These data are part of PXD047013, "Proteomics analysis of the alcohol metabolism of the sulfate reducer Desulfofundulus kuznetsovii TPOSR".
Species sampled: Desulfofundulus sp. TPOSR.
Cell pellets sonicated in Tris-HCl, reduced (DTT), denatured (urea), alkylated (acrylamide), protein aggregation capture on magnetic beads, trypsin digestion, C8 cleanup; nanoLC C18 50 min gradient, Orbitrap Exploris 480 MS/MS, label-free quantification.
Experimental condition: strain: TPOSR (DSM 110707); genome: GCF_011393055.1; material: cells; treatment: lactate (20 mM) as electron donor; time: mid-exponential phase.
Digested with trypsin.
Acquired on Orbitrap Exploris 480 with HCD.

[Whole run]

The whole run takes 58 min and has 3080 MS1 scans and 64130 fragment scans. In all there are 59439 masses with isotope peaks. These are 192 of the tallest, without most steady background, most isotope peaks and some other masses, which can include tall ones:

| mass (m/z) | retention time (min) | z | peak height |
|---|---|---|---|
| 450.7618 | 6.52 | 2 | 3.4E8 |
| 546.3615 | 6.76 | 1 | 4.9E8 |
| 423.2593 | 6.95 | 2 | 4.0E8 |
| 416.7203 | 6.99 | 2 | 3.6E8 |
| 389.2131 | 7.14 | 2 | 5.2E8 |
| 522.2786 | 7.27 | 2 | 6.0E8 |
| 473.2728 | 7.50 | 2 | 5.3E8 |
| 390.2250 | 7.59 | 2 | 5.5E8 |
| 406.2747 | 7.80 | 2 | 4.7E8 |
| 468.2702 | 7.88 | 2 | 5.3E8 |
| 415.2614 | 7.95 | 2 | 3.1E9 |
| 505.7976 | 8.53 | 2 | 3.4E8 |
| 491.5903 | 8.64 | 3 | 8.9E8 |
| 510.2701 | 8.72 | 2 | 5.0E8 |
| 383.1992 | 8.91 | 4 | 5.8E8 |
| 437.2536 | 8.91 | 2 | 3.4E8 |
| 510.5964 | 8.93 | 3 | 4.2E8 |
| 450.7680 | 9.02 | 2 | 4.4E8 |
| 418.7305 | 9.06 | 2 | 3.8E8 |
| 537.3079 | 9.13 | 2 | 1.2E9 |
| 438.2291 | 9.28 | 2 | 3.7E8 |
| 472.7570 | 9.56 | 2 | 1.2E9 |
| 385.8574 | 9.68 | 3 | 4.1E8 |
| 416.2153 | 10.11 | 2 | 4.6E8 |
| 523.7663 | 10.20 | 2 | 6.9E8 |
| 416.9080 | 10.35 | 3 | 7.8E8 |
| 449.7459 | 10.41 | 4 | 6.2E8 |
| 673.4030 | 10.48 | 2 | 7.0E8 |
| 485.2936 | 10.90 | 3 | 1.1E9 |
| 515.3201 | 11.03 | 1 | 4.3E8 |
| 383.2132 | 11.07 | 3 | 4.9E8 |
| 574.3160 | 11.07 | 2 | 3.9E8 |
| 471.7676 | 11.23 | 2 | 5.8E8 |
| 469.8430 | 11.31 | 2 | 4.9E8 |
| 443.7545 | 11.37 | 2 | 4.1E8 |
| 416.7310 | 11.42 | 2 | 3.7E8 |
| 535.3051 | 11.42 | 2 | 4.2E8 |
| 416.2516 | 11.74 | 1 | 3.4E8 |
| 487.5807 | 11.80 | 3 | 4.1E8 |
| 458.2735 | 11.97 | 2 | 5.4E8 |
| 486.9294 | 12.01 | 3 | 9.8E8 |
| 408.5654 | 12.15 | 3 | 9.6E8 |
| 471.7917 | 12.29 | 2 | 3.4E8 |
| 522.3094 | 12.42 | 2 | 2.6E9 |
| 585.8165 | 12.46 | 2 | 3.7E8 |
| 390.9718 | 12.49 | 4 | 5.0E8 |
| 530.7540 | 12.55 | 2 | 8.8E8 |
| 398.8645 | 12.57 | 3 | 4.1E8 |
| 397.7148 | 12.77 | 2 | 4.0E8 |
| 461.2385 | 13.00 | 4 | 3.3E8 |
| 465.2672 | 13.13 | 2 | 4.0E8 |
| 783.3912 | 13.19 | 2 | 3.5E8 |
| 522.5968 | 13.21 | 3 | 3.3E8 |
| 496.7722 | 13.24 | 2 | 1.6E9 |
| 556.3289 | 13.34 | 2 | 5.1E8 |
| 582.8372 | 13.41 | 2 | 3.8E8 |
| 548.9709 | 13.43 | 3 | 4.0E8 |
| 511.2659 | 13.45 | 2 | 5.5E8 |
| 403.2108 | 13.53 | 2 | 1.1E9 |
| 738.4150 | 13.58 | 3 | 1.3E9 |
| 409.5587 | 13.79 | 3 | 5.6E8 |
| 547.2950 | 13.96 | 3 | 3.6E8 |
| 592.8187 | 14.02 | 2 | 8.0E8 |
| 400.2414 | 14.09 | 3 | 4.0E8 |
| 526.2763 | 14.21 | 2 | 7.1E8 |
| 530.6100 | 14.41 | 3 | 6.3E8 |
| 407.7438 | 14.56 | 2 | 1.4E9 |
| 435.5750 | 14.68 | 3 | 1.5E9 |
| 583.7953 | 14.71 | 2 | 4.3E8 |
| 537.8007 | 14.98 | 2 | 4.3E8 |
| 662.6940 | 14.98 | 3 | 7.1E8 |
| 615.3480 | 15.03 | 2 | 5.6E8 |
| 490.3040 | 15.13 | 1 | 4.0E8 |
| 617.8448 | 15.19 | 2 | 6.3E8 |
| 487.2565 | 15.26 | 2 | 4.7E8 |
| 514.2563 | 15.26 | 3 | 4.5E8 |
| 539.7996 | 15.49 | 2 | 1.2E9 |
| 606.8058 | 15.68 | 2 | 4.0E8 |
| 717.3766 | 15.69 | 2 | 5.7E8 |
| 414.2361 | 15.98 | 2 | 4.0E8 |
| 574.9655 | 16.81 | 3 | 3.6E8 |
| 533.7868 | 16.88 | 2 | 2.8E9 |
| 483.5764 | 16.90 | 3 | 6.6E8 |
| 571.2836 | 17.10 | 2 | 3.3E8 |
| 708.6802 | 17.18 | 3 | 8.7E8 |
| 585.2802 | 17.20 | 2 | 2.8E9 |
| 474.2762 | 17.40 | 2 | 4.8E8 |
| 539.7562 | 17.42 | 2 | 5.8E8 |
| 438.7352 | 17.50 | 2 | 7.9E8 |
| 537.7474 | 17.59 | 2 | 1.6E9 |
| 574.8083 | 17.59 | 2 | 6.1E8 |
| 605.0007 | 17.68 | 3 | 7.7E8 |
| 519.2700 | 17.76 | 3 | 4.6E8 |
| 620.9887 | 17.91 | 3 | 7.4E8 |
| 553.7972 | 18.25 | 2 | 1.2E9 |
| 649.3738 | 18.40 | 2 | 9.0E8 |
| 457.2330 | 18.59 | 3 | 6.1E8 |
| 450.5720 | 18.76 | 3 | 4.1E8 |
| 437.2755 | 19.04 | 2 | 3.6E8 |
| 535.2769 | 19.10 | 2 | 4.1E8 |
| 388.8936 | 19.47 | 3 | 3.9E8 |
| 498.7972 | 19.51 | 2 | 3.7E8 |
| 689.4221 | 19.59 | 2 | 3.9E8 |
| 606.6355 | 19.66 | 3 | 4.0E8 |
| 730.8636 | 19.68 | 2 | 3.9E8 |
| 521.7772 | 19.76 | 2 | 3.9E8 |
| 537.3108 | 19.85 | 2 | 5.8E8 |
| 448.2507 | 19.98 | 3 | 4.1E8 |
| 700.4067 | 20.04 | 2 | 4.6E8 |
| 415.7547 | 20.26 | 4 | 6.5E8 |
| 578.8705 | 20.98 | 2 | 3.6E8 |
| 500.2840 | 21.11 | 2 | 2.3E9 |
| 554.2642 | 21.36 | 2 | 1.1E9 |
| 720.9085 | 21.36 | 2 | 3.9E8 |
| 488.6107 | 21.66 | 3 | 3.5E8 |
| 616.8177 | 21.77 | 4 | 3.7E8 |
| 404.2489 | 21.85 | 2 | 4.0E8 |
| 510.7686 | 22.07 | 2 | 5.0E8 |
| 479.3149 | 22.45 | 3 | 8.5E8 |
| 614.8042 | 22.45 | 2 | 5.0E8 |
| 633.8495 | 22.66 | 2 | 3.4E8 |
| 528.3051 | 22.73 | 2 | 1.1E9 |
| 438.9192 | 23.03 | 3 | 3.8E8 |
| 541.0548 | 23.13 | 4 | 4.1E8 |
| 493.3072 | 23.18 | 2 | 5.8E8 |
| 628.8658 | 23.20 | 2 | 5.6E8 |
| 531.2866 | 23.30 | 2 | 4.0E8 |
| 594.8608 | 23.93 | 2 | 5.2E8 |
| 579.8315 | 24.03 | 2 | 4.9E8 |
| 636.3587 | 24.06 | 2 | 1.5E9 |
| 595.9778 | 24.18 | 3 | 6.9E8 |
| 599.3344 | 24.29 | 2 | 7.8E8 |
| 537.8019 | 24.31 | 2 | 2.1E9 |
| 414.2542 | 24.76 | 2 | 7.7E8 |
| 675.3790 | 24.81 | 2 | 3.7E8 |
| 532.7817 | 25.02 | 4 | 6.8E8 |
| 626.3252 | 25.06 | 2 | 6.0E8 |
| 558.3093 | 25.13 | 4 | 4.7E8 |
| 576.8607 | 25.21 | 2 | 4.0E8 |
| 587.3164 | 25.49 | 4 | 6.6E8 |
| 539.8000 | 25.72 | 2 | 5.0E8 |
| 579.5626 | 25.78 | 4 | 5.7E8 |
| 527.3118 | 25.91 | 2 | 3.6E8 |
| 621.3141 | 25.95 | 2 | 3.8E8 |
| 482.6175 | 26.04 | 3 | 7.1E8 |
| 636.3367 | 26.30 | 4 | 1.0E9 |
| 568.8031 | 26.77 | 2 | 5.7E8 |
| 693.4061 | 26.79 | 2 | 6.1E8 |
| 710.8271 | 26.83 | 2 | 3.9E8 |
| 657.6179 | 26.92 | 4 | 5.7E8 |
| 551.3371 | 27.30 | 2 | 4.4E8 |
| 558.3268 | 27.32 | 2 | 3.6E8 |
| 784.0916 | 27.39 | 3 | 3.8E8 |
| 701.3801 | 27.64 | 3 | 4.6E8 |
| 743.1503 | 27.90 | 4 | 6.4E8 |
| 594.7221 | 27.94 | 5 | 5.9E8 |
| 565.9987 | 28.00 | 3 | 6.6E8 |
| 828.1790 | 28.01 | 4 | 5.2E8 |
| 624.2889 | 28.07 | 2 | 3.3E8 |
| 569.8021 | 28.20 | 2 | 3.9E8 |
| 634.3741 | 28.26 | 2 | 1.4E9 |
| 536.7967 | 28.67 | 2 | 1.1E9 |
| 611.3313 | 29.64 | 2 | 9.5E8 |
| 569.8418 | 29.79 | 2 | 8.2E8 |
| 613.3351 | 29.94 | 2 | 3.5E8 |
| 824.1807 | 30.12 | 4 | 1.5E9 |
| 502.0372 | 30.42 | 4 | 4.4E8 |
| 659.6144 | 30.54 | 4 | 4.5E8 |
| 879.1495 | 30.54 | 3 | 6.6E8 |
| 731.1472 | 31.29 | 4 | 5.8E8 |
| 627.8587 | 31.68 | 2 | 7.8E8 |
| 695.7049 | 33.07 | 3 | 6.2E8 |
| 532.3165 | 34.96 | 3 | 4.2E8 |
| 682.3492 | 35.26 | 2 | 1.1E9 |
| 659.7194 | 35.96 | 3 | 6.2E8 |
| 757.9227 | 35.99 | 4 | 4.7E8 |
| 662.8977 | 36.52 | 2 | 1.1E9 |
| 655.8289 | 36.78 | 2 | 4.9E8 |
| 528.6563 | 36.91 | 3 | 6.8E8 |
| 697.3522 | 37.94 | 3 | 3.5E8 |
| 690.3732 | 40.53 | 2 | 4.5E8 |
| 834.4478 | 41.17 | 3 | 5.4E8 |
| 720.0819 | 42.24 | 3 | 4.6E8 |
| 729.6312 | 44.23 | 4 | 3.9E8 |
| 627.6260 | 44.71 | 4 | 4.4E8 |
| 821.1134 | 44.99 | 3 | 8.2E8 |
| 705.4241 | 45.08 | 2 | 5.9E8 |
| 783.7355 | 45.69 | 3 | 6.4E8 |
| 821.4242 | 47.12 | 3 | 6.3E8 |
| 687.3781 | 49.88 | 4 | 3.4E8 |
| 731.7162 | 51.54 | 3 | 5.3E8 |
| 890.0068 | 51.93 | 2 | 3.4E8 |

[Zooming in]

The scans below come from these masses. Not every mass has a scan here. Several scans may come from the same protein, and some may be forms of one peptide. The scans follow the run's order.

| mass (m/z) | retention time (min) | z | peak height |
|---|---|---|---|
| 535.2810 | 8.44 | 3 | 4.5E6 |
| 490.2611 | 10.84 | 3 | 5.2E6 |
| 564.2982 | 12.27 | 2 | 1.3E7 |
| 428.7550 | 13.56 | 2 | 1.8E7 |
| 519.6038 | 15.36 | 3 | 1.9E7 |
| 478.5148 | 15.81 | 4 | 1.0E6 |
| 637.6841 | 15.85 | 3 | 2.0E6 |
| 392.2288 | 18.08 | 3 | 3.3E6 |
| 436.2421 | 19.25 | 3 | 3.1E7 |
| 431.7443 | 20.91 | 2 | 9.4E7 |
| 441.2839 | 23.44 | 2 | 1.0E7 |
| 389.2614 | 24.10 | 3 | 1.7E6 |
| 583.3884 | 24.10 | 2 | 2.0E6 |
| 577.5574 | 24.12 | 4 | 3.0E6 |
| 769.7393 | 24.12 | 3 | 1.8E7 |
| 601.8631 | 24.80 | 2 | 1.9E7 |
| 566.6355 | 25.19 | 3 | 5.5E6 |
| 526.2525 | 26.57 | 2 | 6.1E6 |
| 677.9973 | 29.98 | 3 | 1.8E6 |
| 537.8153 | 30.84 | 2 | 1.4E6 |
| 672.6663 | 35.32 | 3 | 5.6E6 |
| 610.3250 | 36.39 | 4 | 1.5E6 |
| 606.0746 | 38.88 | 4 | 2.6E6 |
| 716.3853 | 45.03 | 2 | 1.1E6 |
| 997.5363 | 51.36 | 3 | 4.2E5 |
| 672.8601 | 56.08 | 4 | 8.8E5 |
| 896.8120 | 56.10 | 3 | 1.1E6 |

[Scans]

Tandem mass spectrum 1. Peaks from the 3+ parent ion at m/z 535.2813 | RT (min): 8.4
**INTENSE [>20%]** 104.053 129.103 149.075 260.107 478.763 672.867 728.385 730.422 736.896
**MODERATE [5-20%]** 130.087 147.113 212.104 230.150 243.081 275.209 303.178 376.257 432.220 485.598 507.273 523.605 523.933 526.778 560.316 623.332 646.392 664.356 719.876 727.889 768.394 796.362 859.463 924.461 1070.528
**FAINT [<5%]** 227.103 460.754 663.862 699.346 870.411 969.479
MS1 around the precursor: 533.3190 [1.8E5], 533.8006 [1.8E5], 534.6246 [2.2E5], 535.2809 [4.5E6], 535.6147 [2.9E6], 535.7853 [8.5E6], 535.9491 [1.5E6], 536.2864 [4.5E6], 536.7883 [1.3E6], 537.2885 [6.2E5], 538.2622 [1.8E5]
Fragment assignments: y1 147.113, y2 275.209, y3 376.257, y6 646.392, y11 2+ 623.332, y12 2+ 672.867, y13 2+ 736.896, b2 260.107, y1-H2O 129.103, y1-NH3 130.087, y12-H2O 2+ 663.862, y12-NH3 2+ 664.356, y13-H2O 2+ 727.889, y13-NH3 2+ 728.385, b2-NH3 243.081, internal TK 230.150, imm. M 104.053
First choice: MQVERDAQGNVTKK
How sure: very strong, 99%
Not ruled out: n/a

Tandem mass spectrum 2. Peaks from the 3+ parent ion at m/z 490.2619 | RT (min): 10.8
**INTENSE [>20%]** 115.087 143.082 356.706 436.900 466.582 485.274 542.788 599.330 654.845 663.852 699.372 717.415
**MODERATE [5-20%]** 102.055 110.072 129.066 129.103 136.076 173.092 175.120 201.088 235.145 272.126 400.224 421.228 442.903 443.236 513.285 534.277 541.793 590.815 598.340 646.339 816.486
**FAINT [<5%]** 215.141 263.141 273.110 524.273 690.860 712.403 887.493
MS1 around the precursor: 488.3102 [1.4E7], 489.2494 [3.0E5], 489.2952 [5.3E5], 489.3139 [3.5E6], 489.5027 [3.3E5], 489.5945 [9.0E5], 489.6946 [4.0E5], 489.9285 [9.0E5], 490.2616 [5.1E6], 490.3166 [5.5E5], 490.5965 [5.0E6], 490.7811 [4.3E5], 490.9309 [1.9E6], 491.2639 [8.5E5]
Fragment assignments: y1 175.120, y5 712.403, y5 2+ 356.706, y7 2+ 485.274, y8 2+ 542.788, y9 2+ 599.330, y10 2+ 663.852, y10 3+ 442.903, y11 2+ 699.372, y11 3+ 466.582, b2 143.082, b3 272.126, y8-NH3 2+ 534.277, y9-NH3 2+ 590.815, y10-H2O 2+ 654.845, y11-NH3 2+ 690.860, a2 115.087, internal AE-CO 173.092, internal AE 201.088, imm. E 102.055, imm. H 110.072, y10 3+ M+1 443.236
First choice: AAEIDRTHRFPR
How sure: strong, 90%
Not ruled out: n/a

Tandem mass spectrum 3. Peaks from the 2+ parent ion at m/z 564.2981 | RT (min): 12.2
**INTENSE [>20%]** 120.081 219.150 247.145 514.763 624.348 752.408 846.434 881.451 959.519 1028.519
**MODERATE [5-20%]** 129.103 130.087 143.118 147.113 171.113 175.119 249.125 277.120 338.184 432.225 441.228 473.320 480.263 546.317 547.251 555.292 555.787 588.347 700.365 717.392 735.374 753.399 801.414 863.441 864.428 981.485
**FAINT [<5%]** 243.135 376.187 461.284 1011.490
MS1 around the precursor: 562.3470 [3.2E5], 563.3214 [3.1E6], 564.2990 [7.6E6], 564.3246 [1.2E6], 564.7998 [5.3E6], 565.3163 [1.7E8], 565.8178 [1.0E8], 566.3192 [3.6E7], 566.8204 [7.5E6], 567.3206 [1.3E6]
Fragment assignments: y1 147.113, y4 461.284, y5 624.348, y6 752.408, y7 881.451, y7 2+ 441.228, y8 1028.519, y8 2+ 514.763, b2 247.145, b3 376.187, b8 981.485, y1-H2O 129.103, y1-NH3 130.087, y6-NH3 735.374, y7-H2O 863.441, y7-NH3 864.428, y7-H2O 2+ 432.225, y8-NH3 1011.490, a2 219.150, precursor-H2O 2+ 555.292, precursor-NH3 2+ 555.787, internal FE-CO 249.125, internal FE 277.120, imm. F 120.081
First choice: VFEQYRGTK
How sure: very strong, 99%
Not ruled out: n/a

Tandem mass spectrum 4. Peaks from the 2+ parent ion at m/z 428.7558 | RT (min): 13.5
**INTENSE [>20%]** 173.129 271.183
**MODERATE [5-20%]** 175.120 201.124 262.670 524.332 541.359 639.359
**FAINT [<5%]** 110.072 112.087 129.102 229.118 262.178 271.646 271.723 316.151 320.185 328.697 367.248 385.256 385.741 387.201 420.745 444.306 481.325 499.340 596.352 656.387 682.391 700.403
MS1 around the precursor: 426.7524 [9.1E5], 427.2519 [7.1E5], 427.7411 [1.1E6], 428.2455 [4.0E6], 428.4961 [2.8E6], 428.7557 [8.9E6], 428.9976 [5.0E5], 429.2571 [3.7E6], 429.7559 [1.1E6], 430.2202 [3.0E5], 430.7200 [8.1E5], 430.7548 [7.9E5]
Fragment assignments: y1 175.120, y3 444.306, y4 541.359, y4 2+ 271.183, y5 656.387, y5 2+ 328.697, b2 201.124, b3 316.151, b6 682.391, y4-NH3 524.332, y4-NH3 2+ 262.670, y5-NH3 639.359, y5-NH3 2+ 320.185, a2 173.129, internal ID 229.118, internal PLR 367.248, imm. R-NH3 112.087
First choice: SIDPLRR
How sure: strong, 95%
Not ruled out: n/a

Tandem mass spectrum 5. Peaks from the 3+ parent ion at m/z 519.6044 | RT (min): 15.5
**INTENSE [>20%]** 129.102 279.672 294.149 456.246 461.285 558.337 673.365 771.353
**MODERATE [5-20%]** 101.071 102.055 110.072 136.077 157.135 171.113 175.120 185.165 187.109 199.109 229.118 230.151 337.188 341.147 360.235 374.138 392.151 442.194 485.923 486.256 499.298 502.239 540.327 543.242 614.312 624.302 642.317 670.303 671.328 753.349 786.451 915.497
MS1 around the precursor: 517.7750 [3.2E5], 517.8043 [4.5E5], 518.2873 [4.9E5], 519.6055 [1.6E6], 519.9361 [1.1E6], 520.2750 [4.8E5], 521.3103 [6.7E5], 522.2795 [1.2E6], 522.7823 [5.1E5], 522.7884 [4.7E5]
Fragment assignments: y1 175.120, y3 360.235, y4 461.285, y5 558.337, y5 2+ 279.672, y6 673.365, y6 2+ 337.188, y7 786.451, y8 915.497, y13 3+ 485.923, b2 199.109, b4 442.194, b5 543.242, b6 642.317, b7 771.353, y5-H2O 540.327, y12-NH3 2+ 671.328, b6-H2O 624.302, b7-H2O 753.349, a2 171.113, internal VE 229.118, internal PQD 341.147, internal PQDTVE 670.303, imm. Q 101.071, imm. E 102.055, y13 3+ M+1 486.256
First choice: TPQDTVEIDPTGKR
How sure: very strong, 99%
Not ruled out: n/a

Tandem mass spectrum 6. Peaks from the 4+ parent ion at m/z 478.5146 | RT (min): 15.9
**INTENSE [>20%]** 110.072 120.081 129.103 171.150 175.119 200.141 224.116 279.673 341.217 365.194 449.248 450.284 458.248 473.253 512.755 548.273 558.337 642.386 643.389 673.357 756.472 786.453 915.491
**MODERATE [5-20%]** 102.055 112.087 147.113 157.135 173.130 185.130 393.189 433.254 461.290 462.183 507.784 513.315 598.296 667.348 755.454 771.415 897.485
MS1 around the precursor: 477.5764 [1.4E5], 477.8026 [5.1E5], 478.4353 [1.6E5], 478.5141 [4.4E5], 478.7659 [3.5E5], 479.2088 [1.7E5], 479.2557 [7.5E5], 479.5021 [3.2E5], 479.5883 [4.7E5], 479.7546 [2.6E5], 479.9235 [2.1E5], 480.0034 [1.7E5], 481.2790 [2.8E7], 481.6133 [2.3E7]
Against scan 5, the neutral mass is about 354.24 Da heavier. Shared peaks include that scan's y1, y4, y5, y5 2+, y6, y7 and y8. Moved by the same mass: that scan's b5 to 897.485 (b8 here).
Fragment assignments: y1 175.119, y4 461.290, y5 558.337, y5 2+ 279.673, y6 673.357, y7 786.453, y8 915.491, y8 2+ 458.248, y9 2+ 507.784, b8 897.485, b8 2+ 449.248, a2 171.150, imm. E 102.055, imm. R-NH3 112.087
First choice: VVRTPQDTVEIDPTGKR
How sure: strong, 90%
Not ruled out: n/a

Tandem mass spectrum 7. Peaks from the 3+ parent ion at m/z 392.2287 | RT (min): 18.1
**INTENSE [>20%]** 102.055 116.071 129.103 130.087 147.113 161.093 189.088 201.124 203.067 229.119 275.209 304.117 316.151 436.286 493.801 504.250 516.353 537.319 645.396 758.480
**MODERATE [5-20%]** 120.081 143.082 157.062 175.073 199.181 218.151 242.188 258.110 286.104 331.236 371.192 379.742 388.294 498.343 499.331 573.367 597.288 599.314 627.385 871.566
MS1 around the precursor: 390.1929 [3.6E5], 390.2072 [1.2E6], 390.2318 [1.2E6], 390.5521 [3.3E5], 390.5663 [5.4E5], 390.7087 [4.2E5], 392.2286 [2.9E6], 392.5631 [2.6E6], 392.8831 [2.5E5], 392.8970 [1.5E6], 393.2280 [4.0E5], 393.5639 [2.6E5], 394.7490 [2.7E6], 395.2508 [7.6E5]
Fragment assignments: y1 147.113, y2 275.209, y3 388.294, y4 516.353, y5 645.396, y6 758.480, y6 2+ 379.742, y7 871.566, y7 2+ 436.286, b3 304.117, y1-H2O 129.103, y1-NH3 130.087, y4-H2O 498.343, y4-NH3 499.331, y5-H2O 627.385, b3-H2O 286.104, a2 189.088, internal SI 201.124, internal IK 242.188, internal EQ 258.110, internal LEQ 371.192, imm. E 102.055
First choice: SESILEQIKK
How sure: moderate, 80%
Not ruled out: SSEILEQIKK (very weak, 15%)
The order of two neighbouring residues is in doubt.

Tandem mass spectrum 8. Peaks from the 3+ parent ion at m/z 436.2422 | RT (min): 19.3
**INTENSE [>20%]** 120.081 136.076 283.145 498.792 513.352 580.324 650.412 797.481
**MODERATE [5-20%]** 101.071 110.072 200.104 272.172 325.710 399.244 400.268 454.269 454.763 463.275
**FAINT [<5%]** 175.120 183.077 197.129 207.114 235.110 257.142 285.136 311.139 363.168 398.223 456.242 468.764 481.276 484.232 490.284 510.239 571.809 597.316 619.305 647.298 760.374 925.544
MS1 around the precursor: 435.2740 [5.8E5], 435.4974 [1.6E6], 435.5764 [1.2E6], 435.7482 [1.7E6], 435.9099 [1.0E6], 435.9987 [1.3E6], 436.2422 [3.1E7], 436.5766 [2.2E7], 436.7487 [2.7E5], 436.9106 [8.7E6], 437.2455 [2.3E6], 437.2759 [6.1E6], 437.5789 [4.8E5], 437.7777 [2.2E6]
Fragment assignments: y1 175.120, y2 272.172, y3 400.268, y4 513.352, y5 650.412, y5 2+ 325.710, y6 797.481, y6 2+ 399.244, y7 925.544, y7 2+ 463.275, y8 2+ 498.792, y9 2+ 580.324, b2 311.139, b4 510.239, y7-NH3 2+ 454.763, y9-NH3 2+ 571.809, a2 283.145, internal AQ 200.104, internal YA-CO 207.114, internal YA 235.110, internal FH-CO 257.142, internal FH 285.136, internal YAQ 363.168, internal FHL 398.223, internal AQFH 484.232, imm. Q 101.071, imm. H 110.072, imm. F 120.081, imm. Y 136.076
First choice: FYAQFHLKPR
How sure: very strong, 99%
Not ruled out: n/a

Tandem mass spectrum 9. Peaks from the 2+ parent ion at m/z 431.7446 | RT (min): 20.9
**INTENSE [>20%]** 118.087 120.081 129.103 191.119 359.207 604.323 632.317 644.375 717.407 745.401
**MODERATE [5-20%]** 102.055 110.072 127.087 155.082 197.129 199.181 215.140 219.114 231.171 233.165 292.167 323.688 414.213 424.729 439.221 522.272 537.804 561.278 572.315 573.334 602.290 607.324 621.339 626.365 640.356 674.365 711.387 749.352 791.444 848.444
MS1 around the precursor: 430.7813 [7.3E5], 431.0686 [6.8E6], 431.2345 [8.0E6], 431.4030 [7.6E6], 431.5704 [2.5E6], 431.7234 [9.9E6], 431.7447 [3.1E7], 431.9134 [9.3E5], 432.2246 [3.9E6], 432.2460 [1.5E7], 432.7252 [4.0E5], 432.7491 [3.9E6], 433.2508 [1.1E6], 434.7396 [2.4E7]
Fragment assignments: y1 118.087, y2 231.171, y5 573.334, y6 644.375, y7 791.444, b2 219.114, b6 632.317, b7 745.401, y6-H2O 626.365, a2 191.119, a6 604.323, a7 717.407, internal ARGE 414.213, imm. E 102.055, imm. F 120.081
First choice: AFARGELV
How sure: very strong, 98%
Not ruled out: n/a

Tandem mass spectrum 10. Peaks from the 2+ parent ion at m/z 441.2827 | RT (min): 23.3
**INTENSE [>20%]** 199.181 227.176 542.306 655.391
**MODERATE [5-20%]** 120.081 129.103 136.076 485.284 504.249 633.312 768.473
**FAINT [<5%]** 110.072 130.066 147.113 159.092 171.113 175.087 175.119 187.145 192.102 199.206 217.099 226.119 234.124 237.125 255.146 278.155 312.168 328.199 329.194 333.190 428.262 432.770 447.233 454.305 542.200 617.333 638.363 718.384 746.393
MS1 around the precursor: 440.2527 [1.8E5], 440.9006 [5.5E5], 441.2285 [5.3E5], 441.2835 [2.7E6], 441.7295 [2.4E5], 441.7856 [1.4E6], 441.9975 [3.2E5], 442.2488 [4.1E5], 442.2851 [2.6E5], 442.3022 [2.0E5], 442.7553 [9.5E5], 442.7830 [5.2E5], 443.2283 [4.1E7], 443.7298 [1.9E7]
Fragment assignments: y1 175.119, y3 329.194, y4 428.262, y5 485.284, y6 542.306, y7 655.391, y7 2+ 328.199, y8 768.473, b2 227.176, b5 454.305, y2-NH3 255.146, y3-NH3 312.168, y7-NH3 638.363, a2 199.181, precursor-NH3 2+ 432.770, internal LG 171.113
First choice: LILGGVGPR
How sure: very strong, 99%
Not ruled out: n/a

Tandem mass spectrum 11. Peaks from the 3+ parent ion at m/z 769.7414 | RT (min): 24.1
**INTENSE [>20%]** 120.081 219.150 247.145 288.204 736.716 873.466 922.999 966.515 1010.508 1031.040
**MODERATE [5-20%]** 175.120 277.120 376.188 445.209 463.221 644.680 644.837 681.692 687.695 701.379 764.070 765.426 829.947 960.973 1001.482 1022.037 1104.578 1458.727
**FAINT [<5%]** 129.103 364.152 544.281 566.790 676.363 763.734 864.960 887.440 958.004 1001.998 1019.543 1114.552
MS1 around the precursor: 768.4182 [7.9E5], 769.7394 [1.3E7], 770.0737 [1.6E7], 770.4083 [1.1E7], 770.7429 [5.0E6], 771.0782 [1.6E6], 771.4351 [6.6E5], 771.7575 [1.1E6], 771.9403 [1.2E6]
Fragment assignments: y1 175.120, y2 288.204, y6 676.363, y10 2+ 566.790, y12 2+ 644.837, y13 2+ 701.379, y14 2+ 765.426, y15 2+ 829.947, y16 2+ 873.466, y17 2+ 922.999, y18 2+ 966.515, y18 3+ 644.680, y19 2+ 1031.040, y19 3+ 687.695, y20 2+ 1104.578, y20 3+ 736.716, b2 247.145, b3 376.188, b4 463.221, b9 1019.543, b19 2+ 1010.508, y18-NH3 2+ 958.004, y19-H2O 2+ 1022.037, b4-H2O 445.209, b5-H2O 544.281, b19-NH3 2+ 1001.998, a2 219.150, precursor-H2O 3+ 763.734, precursor-NH3 3+ 764.070, internal FE 277.120, internal FES 364.152, imm. F 120.081
First choice: VFESVSEKLGVGRNETTADLR
How sure: very strong, 99%
Not ruled out: n/a

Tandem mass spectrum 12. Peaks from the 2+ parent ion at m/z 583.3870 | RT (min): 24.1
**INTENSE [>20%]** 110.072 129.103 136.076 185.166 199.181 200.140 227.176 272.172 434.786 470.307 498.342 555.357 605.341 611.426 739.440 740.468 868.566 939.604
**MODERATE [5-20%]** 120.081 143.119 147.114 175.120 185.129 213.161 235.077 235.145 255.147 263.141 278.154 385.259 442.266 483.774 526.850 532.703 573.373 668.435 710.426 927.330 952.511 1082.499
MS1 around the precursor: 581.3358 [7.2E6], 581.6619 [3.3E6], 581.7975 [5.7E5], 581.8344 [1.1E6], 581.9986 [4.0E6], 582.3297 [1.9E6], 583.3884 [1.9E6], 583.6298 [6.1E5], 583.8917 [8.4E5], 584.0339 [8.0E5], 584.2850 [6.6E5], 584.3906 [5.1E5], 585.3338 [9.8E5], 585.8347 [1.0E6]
Fragment assignments: y1 175.120, y2 272.172, y3 385.259, y4 498.342, y5 611.426, y6 740.468, y7 868.566, y7 2+ 434.786, y8 939.604, y8 2+ 470.307, y9 2+ 526.850, b2 227.176, b5 555.357, b6 668.435, y2-NH3 255.147, a2 199.181, internal LA 185.129, internal AK 200.140, internal LAKE 442.266
First choice: LLAKEIIIPR
How sure: very strong, 99%
Not ruled out: n/a

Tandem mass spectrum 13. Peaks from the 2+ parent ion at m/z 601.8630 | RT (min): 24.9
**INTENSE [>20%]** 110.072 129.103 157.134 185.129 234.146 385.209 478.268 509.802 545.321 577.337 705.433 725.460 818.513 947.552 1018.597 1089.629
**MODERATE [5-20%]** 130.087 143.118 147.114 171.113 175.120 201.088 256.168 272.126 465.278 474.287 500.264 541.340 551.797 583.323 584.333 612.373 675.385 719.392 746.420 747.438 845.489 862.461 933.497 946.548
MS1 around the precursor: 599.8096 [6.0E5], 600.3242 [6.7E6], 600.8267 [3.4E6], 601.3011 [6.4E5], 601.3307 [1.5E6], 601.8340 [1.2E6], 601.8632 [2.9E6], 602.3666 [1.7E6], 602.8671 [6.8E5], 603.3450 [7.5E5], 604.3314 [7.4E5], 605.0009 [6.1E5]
Fragment assignments: y1 147.114, y2 234.146, y4 478.268, y5 577.337, y6 705.433, y7 818.513, y8 947.552, y8 2+ 474.287, y9 1018.597, y9 2+ 509.802, y10 1089.629, y10 2+ 545.321, b2 185.129, b3 256.168, b4 385.209, b7 725.460, y1-H2O 129.103, y1-NH3 130.087, y8-H2O 2+ 465.278, a2 157.134, internal AE 201.088, internal AAE 272.126
First choice: IAAELKVPFSK
How sure: very strong, 99%
Not ruled out: n/a

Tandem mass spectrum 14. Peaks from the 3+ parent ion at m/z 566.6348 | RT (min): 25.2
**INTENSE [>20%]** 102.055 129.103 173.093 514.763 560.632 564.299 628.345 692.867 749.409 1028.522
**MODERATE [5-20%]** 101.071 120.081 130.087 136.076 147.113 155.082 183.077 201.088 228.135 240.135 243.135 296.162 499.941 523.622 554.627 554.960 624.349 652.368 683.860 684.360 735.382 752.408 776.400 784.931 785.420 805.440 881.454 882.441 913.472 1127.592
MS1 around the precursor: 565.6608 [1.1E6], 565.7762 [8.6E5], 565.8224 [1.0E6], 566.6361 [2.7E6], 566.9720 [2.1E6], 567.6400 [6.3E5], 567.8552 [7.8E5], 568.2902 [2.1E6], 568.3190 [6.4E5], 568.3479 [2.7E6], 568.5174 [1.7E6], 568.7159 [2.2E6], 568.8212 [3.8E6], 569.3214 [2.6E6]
Against scan 3, this peptide measures about 570.30 Da heavier. The peaks in common include scan 3's y1, y5, y6, y7, y8 and y8 2+.
Fragment assignments: y1 147.113, y5 624.349, y6 752.408, y7 881.454, y8 1028.522, y8 2+ 514.763, y9 1127.592, y9 2+ 564.299, y10 2+ 628.345, y11 2+ 692.867, y12 2+ 749.409, y12 3+ 499.941, y13 2+ 784.931, y13 3+ 523.622, b2 201.088, b13 2+ 776.400, y1-H2O 129.103, y1-NH3 130.087, y6-NH3 735.382, y11-H2O 2+ 683.860, y11-NH3 2+ 684.360, b2-H2O 183.077, b3-H2O 296.162, b6-H2O 652.368, a1 102.055, a2 173.093, precursor-H2O 3+ 560.632, internal LE 243.135, imm. Q 101.071, imm. F 120.081, imm. Y 136.076
First choice: EALEKVFEQYRGTK
How sure: very strong, 99%
Not ruled out: n/a

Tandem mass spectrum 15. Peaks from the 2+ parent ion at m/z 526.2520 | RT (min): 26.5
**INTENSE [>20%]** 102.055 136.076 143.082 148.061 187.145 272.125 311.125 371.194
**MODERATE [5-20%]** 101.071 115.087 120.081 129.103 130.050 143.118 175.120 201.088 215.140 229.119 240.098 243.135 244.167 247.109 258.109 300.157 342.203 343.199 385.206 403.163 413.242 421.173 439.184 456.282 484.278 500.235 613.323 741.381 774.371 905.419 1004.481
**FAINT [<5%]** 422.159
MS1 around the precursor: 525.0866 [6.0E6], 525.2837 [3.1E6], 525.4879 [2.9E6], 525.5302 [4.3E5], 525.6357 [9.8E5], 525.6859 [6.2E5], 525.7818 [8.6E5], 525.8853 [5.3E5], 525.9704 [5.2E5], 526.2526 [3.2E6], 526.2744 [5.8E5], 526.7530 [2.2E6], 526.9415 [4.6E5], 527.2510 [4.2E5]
Fragment assignments: y1 148.061, y2 311.125, y3 439.184, b2 143.082, b3 272.125, b4 371.194, b5 484.278, b6 613.323, b7 741.381, y1-H2O 130.050, y3-H2O 421.173, y3-NH3 422.159, a2 115.087, a4 343.199, a5 456.282, internal AE 201.088, internal LE-CO 215.140, internal EV 229.119, internal EQ-H2O 240.098, internal LE 243.135, internal EQ 258.109, internal AEV 300.157, internal EVL 342.203, internal AEVL 413.242, imm. Q 101.071, imm. E 102.055, imm. Y 136.076
First choice: AAEVLEQYE
How sure: very strong, 99%
Not ruled out: n/a

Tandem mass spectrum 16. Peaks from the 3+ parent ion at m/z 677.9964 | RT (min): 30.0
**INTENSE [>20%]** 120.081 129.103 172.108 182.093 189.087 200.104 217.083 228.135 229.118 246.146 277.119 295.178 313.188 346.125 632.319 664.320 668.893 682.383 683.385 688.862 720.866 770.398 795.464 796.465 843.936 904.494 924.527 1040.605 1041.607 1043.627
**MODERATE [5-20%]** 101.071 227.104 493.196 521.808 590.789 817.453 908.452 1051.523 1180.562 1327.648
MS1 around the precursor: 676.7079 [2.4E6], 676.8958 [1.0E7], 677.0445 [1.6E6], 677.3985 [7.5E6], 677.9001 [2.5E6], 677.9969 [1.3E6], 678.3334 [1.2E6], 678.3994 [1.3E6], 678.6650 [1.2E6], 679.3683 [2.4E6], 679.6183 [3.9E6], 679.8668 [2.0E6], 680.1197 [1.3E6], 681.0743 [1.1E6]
Fragment assignments: y7 817.453, y8 904.494, y9 1051.523, y10 1180.562, y10 2+ 590.789, y11 1327.648, y11 2+ 664.320, y12 2+ 720.866, y13 2+ 770.398, y14 2+ 843.936, y15 2+ 908.452, b2 217.083, b3 346.125, b4 493.196, y11-CH4SO 2+ 632.319, y12-CH4SO 2+ 688.862, a2 189.087, imm. Q 101.071, imm. F 120.081
First choice: SEEFVIFEM[Oxidation]SGQEIKSR
How sure: very strong, 99%
Not ruled out: n/a

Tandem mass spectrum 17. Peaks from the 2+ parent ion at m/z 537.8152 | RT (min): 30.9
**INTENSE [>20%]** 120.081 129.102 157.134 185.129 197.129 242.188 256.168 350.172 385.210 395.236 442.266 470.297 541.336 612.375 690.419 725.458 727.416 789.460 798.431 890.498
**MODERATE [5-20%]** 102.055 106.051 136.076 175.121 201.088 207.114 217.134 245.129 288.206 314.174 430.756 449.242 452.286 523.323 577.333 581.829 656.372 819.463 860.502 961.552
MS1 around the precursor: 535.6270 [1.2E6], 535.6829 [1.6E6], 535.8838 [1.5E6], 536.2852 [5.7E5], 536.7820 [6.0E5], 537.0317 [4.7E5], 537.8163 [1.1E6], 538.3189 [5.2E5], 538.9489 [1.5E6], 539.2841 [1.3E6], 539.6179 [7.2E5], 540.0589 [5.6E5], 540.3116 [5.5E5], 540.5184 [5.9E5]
Against scan 13, the neutral mass is about 128.10 Da lighter. Recurring here: scan 13's b2, b3, b4 and b7. Moved by the same mass: scan 13's y2 to 106.051 (y1 here), y4 to 350.172 (y3 here), y5 to 449.242 (y4 here), y6 to 577.333 (y5 here), y7 to 690.419 (y6 here).
Fragment assignments: y1 106.051, y3 350.172, y4 449.242, y5 577.333, y6 690.419, y7 819.463, y8 890.498, y9 961.552, b2 185.129, b3 256.168, b4 385.210, b7 725.458, a2 157.134, internal VP 197.129, internal AE 201.088, internal PF-CO 217.134, internal LK 242.188, internal PF 245.129, internal AEL 314.174, internal AELK 442.266, internal ELKV 470.297, imm. E 102.055, imm. F 120.081
First choice: IAAELKVPFS
How sure: very strong, 99%
Not ruled out: n/a

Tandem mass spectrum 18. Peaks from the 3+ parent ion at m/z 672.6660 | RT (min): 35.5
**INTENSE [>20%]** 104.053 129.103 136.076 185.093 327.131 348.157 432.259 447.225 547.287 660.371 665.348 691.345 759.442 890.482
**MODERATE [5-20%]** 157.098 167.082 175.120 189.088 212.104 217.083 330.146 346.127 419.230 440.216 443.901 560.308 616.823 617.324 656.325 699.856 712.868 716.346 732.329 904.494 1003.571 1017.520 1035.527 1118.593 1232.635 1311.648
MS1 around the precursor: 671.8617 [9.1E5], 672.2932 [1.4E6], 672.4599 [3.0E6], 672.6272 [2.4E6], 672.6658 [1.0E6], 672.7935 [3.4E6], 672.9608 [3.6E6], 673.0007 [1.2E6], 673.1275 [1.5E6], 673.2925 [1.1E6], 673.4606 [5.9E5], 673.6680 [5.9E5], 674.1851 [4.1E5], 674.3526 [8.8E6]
Compared with scan 16, this peptide measures about 15.99 Da lighter. The peaks in common include that scan's b2, b3 and y8. Moved by the same mass, divided by the ion's charge: scan 16's y9 to 1035.527, y11 to 1311.648, y11 2+ to 656.325, y12 2+ to 712.868.
Fragment assignments: y1 175.120, y8 904.494, y9 1035.527, y11 1311.648, y11 2+ 656.325, y12 2+ 712.868, b2 217.083, b3 346.127, y9-H2O 1017.520, a2 189.088, imm. M 104.053
First choice: SEEFVIFEMSGQEIKSR
How sure: strong, 90%
Not ruled out: n/a

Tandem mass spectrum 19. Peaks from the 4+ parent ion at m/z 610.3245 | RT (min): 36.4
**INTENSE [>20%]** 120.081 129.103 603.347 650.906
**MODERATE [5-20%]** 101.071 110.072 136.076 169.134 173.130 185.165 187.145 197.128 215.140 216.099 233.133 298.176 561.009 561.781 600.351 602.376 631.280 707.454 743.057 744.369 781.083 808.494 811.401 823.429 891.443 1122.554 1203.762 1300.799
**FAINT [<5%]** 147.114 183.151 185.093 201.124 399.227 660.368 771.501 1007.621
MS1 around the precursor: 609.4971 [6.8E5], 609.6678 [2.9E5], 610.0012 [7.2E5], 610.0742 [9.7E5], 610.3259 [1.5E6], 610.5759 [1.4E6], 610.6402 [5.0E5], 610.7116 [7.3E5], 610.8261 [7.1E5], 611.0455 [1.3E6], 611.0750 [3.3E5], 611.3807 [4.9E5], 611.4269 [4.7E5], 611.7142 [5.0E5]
Fragment assignments: y1 147.114, y5 631.280, y6 744.369, y7 891.443, y14 2+ 811.401, b2 201.124, y1-H2O 129.103, a2 173.130, imm. Q 101.071, imm. H 110.072, imm. F 120.081
First choice: LSQLFKVPLNSDGFFLEAHM[Oxidation]K at M+1
How sure: moderate, 80%
Not ruled out: LSQLFKVPLNSDGFFLEAH[Oxidation]MK at M+1 (very weak, 10%)
Too few site-determining ions to place the modification firmly.

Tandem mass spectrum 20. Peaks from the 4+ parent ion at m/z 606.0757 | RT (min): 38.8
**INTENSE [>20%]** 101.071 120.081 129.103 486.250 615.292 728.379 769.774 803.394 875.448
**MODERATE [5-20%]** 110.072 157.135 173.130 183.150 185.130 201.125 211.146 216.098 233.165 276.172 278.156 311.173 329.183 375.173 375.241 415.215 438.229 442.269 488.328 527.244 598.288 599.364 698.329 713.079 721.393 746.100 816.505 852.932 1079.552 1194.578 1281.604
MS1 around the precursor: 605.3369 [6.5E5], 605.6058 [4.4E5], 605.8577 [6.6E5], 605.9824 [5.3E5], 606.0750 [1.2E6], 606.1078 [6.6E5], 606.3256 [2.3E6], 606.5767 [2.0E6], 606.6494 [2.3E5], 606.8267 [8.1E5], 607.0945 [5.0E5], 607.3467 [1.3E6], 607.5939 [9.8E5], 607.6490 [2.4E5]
Fragment assignments: y2 278.156, y3 415.215, y4 486.250, y5 615.292, y6 728.379, y7 875.448, y7 2+ 438.229, y9 1079.552, y10 1194.578, y11 1281.604, y12 2+ 698.329, y14 2+ 803.394, y15 2+ 852.932, b2 201.125, b3 329.183, b4 442.269, b7 816.505, y1-H2O 129.103, b3-H2O 311.173, a2 173.130, internal PL-CO 183.150, internal PL 211.146, internal SQ 216.098, internal FK 276.172, internal FKV 375.241, internal LFKV 488.328, imm. Q 101.071, imm. H 110.072, imm. F 120.081
First choice: LSQLFKVPLNSDGFFLEAHMK
How sure: very strong, 99%
Not ruled out: n/a

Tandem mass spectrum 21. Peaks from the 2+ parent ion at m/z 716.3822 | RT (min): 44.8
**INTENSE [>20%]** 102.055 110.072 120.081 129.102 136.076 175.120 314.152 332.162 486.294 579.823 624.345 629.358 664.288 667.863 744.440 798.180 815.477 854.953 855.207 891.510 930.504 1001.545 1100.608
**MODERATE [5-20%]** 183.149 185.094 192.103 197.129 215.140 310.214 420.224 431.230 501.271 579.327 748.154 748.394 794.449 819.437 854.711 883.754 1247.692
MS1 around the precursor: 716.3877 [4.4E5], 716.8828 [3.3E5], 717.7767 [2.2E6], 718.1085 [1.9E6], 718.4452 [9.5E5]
Fragment assignments: none made
First choice: unknown

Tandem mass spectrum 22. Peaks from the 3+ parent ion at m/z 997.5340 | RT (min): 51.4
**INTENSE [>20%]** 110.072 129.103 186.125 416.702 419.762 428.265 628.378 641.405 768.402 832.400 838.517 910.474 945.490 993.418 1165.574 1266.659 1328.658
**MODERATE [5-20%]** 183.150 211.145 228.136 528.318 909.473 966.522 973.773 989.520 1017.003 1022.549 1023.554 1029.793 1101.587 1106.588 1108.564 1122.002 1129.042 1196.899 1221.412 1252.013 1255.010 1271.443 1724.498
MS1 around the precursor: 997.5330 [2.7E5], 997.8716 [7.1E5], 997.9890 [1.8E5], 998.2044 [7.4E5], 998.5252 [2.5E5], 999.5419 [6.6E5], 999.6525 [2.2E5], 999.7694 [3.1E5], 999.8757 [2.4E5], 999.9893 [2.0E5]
Fragment assignments: y7 832.400, y7 2+ 416.702, y8 945.490, y9 1108.564, y10 1165.574, y11 1328.658, b6 528.318, b7 641.405, b19 2+ 1023.554, y7-CH4SO 768.402
First choice: GTKGALIPLLQEAQEIYGYLPGEVM[Oxidation]QR
How sure: weak, 60%
Not ruled out: n/a

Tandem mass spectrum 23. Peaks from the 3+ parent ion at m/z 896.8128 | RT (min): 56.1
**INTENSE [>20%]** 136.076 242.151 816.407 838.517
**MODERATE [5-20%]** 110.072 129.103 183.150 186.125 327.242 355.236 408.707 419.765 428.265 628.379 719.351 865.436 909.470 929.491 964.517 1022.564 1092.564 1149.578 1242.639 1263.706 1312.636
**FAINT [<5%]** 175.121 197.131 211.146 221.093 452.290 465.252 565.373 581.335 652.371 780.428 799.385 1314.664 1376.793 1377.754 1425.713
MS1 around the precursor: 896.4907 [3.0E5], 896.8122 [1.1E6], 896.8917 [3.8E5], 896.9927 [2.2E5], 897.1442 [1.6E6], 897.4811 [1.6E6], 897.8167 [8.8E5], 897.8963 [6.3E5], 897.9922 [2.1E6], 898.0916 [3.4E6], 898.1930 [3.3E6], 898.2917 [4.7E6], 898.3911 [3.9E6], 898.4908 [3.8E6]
Fragment assignments: y1 175.121, y6 719.351, y7 816.407, y7 2+ 408.707, y8 929.491, y8 2+ 465.252, y9 1092.564, y10 1149.578, y11 1312.636, y12 1425.713, b3 242.151, b4 355.236, b5 452.290, b6 565.373, b12 1263.706, b13 1376.793, y7-NH3 799.385, a4 327.242, internal IP-CO 183.150, internal IP 211.146, internal YG 221.093, internal PLLQE 581.335, internal PLLQEA 652.371, imm. Y 136.076
First choice: GALIPLLQEAQEIYGYLPGEVMQR
How sure: very strong, 99%
Not ruled out: n/a

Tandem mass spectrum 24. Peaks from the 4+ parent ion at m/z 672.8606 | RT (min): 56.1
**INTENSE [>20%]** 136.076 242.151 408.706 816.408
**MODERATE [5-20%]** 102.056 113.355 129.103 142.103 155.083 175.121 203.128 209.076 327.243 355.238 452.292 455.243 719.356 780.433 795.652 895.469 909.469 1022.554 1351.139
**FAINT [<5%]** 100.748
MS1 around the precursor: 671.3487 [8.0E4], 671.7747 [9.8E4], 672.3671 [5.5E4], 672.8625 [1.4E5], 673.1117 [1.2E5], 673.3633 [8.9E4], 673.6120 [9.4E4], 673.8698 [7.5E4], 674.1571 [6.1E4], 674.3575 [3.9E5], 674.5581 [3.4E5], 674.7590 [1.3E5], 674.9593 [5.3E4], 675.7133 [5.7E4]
The same neutral mass as scan 23, in a different charge state and at about the same time. Shared peaks include scan 23's b3, b4, b5, y1, y6, y7 and y7 2+.
Fragment assignments: y1 175.121, y6 719.356, y7 816.408, y7 2+ 408.706, b3 242.151, b4 355.238, b5 452.292, a4 327.243, internal PG 155.083, imm. E 102.056, imm. Y 136.076
First choice: GALIPLLQEAQEIYGYLPGEVMQR
How sure: strong, 90%
Not ruled out: n/a

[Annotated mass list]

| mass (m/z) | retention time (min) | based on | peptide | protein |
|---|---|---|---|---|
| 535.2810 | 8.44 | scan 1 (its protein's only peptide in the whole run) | MQVERDAQGNVTKK | Phosphate-binding protein (A0A1M6BJ22) (rests on one peptide) |
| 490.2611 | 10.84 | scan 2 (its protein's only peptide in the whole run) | AAEIDRTHRFPR | Acyl-CoA dehydrogenase (A0A6N7IPM1) (rests on one peptide) |
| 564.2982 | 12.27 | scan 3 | VFEQYRGTK | NADH-quinone oxidoreductase subunit E (A0A1M6LVU2) |
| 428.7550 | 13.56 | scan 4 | SIDPLRR | 4Fe-4S dicluster domain-containing protein (A0A1M6DTC6) |
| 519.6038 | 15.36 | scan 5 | TPQDTVEIDPTGKR | YlxR domain-containing protein (A0A1M6B4R7) |
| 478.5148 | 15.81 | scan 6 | VVRTPQDTVEIDPTGKR | YlxR domain-containing protein (A0A1M6B4R7) |
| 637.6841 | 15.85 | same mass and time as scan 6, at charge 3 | VVRTPQDTVEIDPTGKR | YlxR domain-containing protein (A0A1M6B4R7) |
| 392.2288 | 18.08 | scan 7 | SESILEQIKK (uncertain) | Transcriptional regulator, GntR family (A0A1M6B7C8), if the peptide is right |
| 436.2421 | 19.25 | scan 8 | FYAQFHLKPR | NADH-quinone oxidoreductase subunit E (A0A1M6LVU2) |
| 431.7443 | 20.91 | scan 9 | AFARGELV | Predicted Fe-Mo cluster-binding protein, NifX family (A0A1M6I8T3) |
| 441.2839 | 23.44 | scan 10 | LILGGVGPR | Predicted Fe-Mo cluster-binding protein, NifX family (A0A1M6I8T3) |
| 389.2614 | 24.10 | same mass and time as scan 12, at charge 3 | LLAKEIIIPR | nuoH |
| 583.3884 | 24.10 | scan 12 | LLAKEIIIPR | nuoH |
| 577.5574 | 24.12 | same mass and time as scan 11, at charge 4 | VFESVSEKLGVGRNETTADLR | NADH-quinone oxidoreductase subunit E (A0A1M6LVU2) |
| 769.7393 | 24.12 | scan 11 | VFESVSEKLGVGRNETTADLR | NADH-quinone oxidoreductase subunit E (A0A1M6LVU2) |
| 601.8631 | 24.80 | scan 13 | IAAELKVPFSK | NADH-quinone oxidoreductase subunit E (A0A1M6LVU2) |
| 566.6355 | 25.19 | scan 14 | EALEKVFEQYRGTK | NADH-quinone oxidoreductase subunit E (A0A1M6LVU2) |
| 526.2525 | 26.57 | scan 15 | AAEVLEQYE | NADH-quinone oxidoreductase subunit E (A0A1M6LVU2) |
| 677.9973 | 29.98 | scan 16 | SEEFVIFEM[Oxidation]SGQEIKSR | Predicted Fe-Mo cluster-binding protein, NifX family (A0A1M6I8T3) |
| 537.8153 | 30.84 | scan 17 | IAAELKVPFS | NADH-quinone oxidoreductase subunit E (A0A1M6LVU2) |
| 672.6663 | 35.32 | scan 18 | SEEFVIFEMSGQEIKSR | Predicted Fe-Mo cluster-binding protein, NifX family (A0A1M6I8T3) |
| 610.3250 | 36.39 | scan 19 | LSQLFKVPLNSDGFFLEAHM[Oxidation]K at M+1 (site uncertain) | 4Fe-4S dicluster domain-containing protein (A0A1M6DTC6) |
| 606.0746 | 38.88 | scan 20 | LSQLFKVPLNSDGFFLEAHMK | 4Fe-4S dicluster domain-containing protein (A0A1M6DTC6) |
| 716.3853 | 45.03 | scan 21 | unknown | - |
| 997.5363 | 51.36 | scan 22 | GTKGALIPLLQEAQEIYGYLPGEVM[Oxidation]QR (uncertain) | NADH-quinone oxidoreductase subunit E (A0A1M6LVU2), if the peptide is right |
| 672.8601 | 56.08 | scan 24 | GALIPLLQEAQEIYGYLPGEVMQR | NADH-quinone oxidoreductase subunit E (A0A1M6LVU2) |
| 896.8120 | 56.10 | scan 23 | GALIPLLQEAQEIYGYLPGEVMQR | NADH-quinone oxidoreductase subunit E (A0A1M6LVU2) |

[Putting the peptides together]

- Scans 3, 8, 11, 13, 14, 15, 17, 23 and 24: 8 peptides of NADH-quinone oxidoreductase subunit E (SAMN02745219_03255, A0A1M6LVU2, Desulfofundulus thermosubterraneus). These scans cover residues 15-63, 70-79, 100-120 and 153-161 of its 161 residues. Scan 22 may belong here too.
- Scans 4, 19 and 20: 2 peptides of 4Fe-4S dicluster domain-containing protein (SAMN02745219_00994, A0A1M6DTC6, Desulfofundulus thermosubterraneus). These scans cover residues 31-51 and 127-133 of its 178 residues.
- Scans 5 and 6: 2 peptides of YlxR domain-containing protein (SAMN02745219_00305, A0A1M6B4R7, Desulfofundulus thermosubterraneus). These scans cover residues 35-51 of its 96 residues.
- Scans 9, 10, 16 and 18: 3 peptides of Predicted Fe-Mo cluster-binding protein, NifX family (SAMN02745219_02248, A0A1M6I8T3, Desulfofundulus thermosubterraneus). These scans cover residues 19-35, 62-70 and 96-103 of its 126 residues.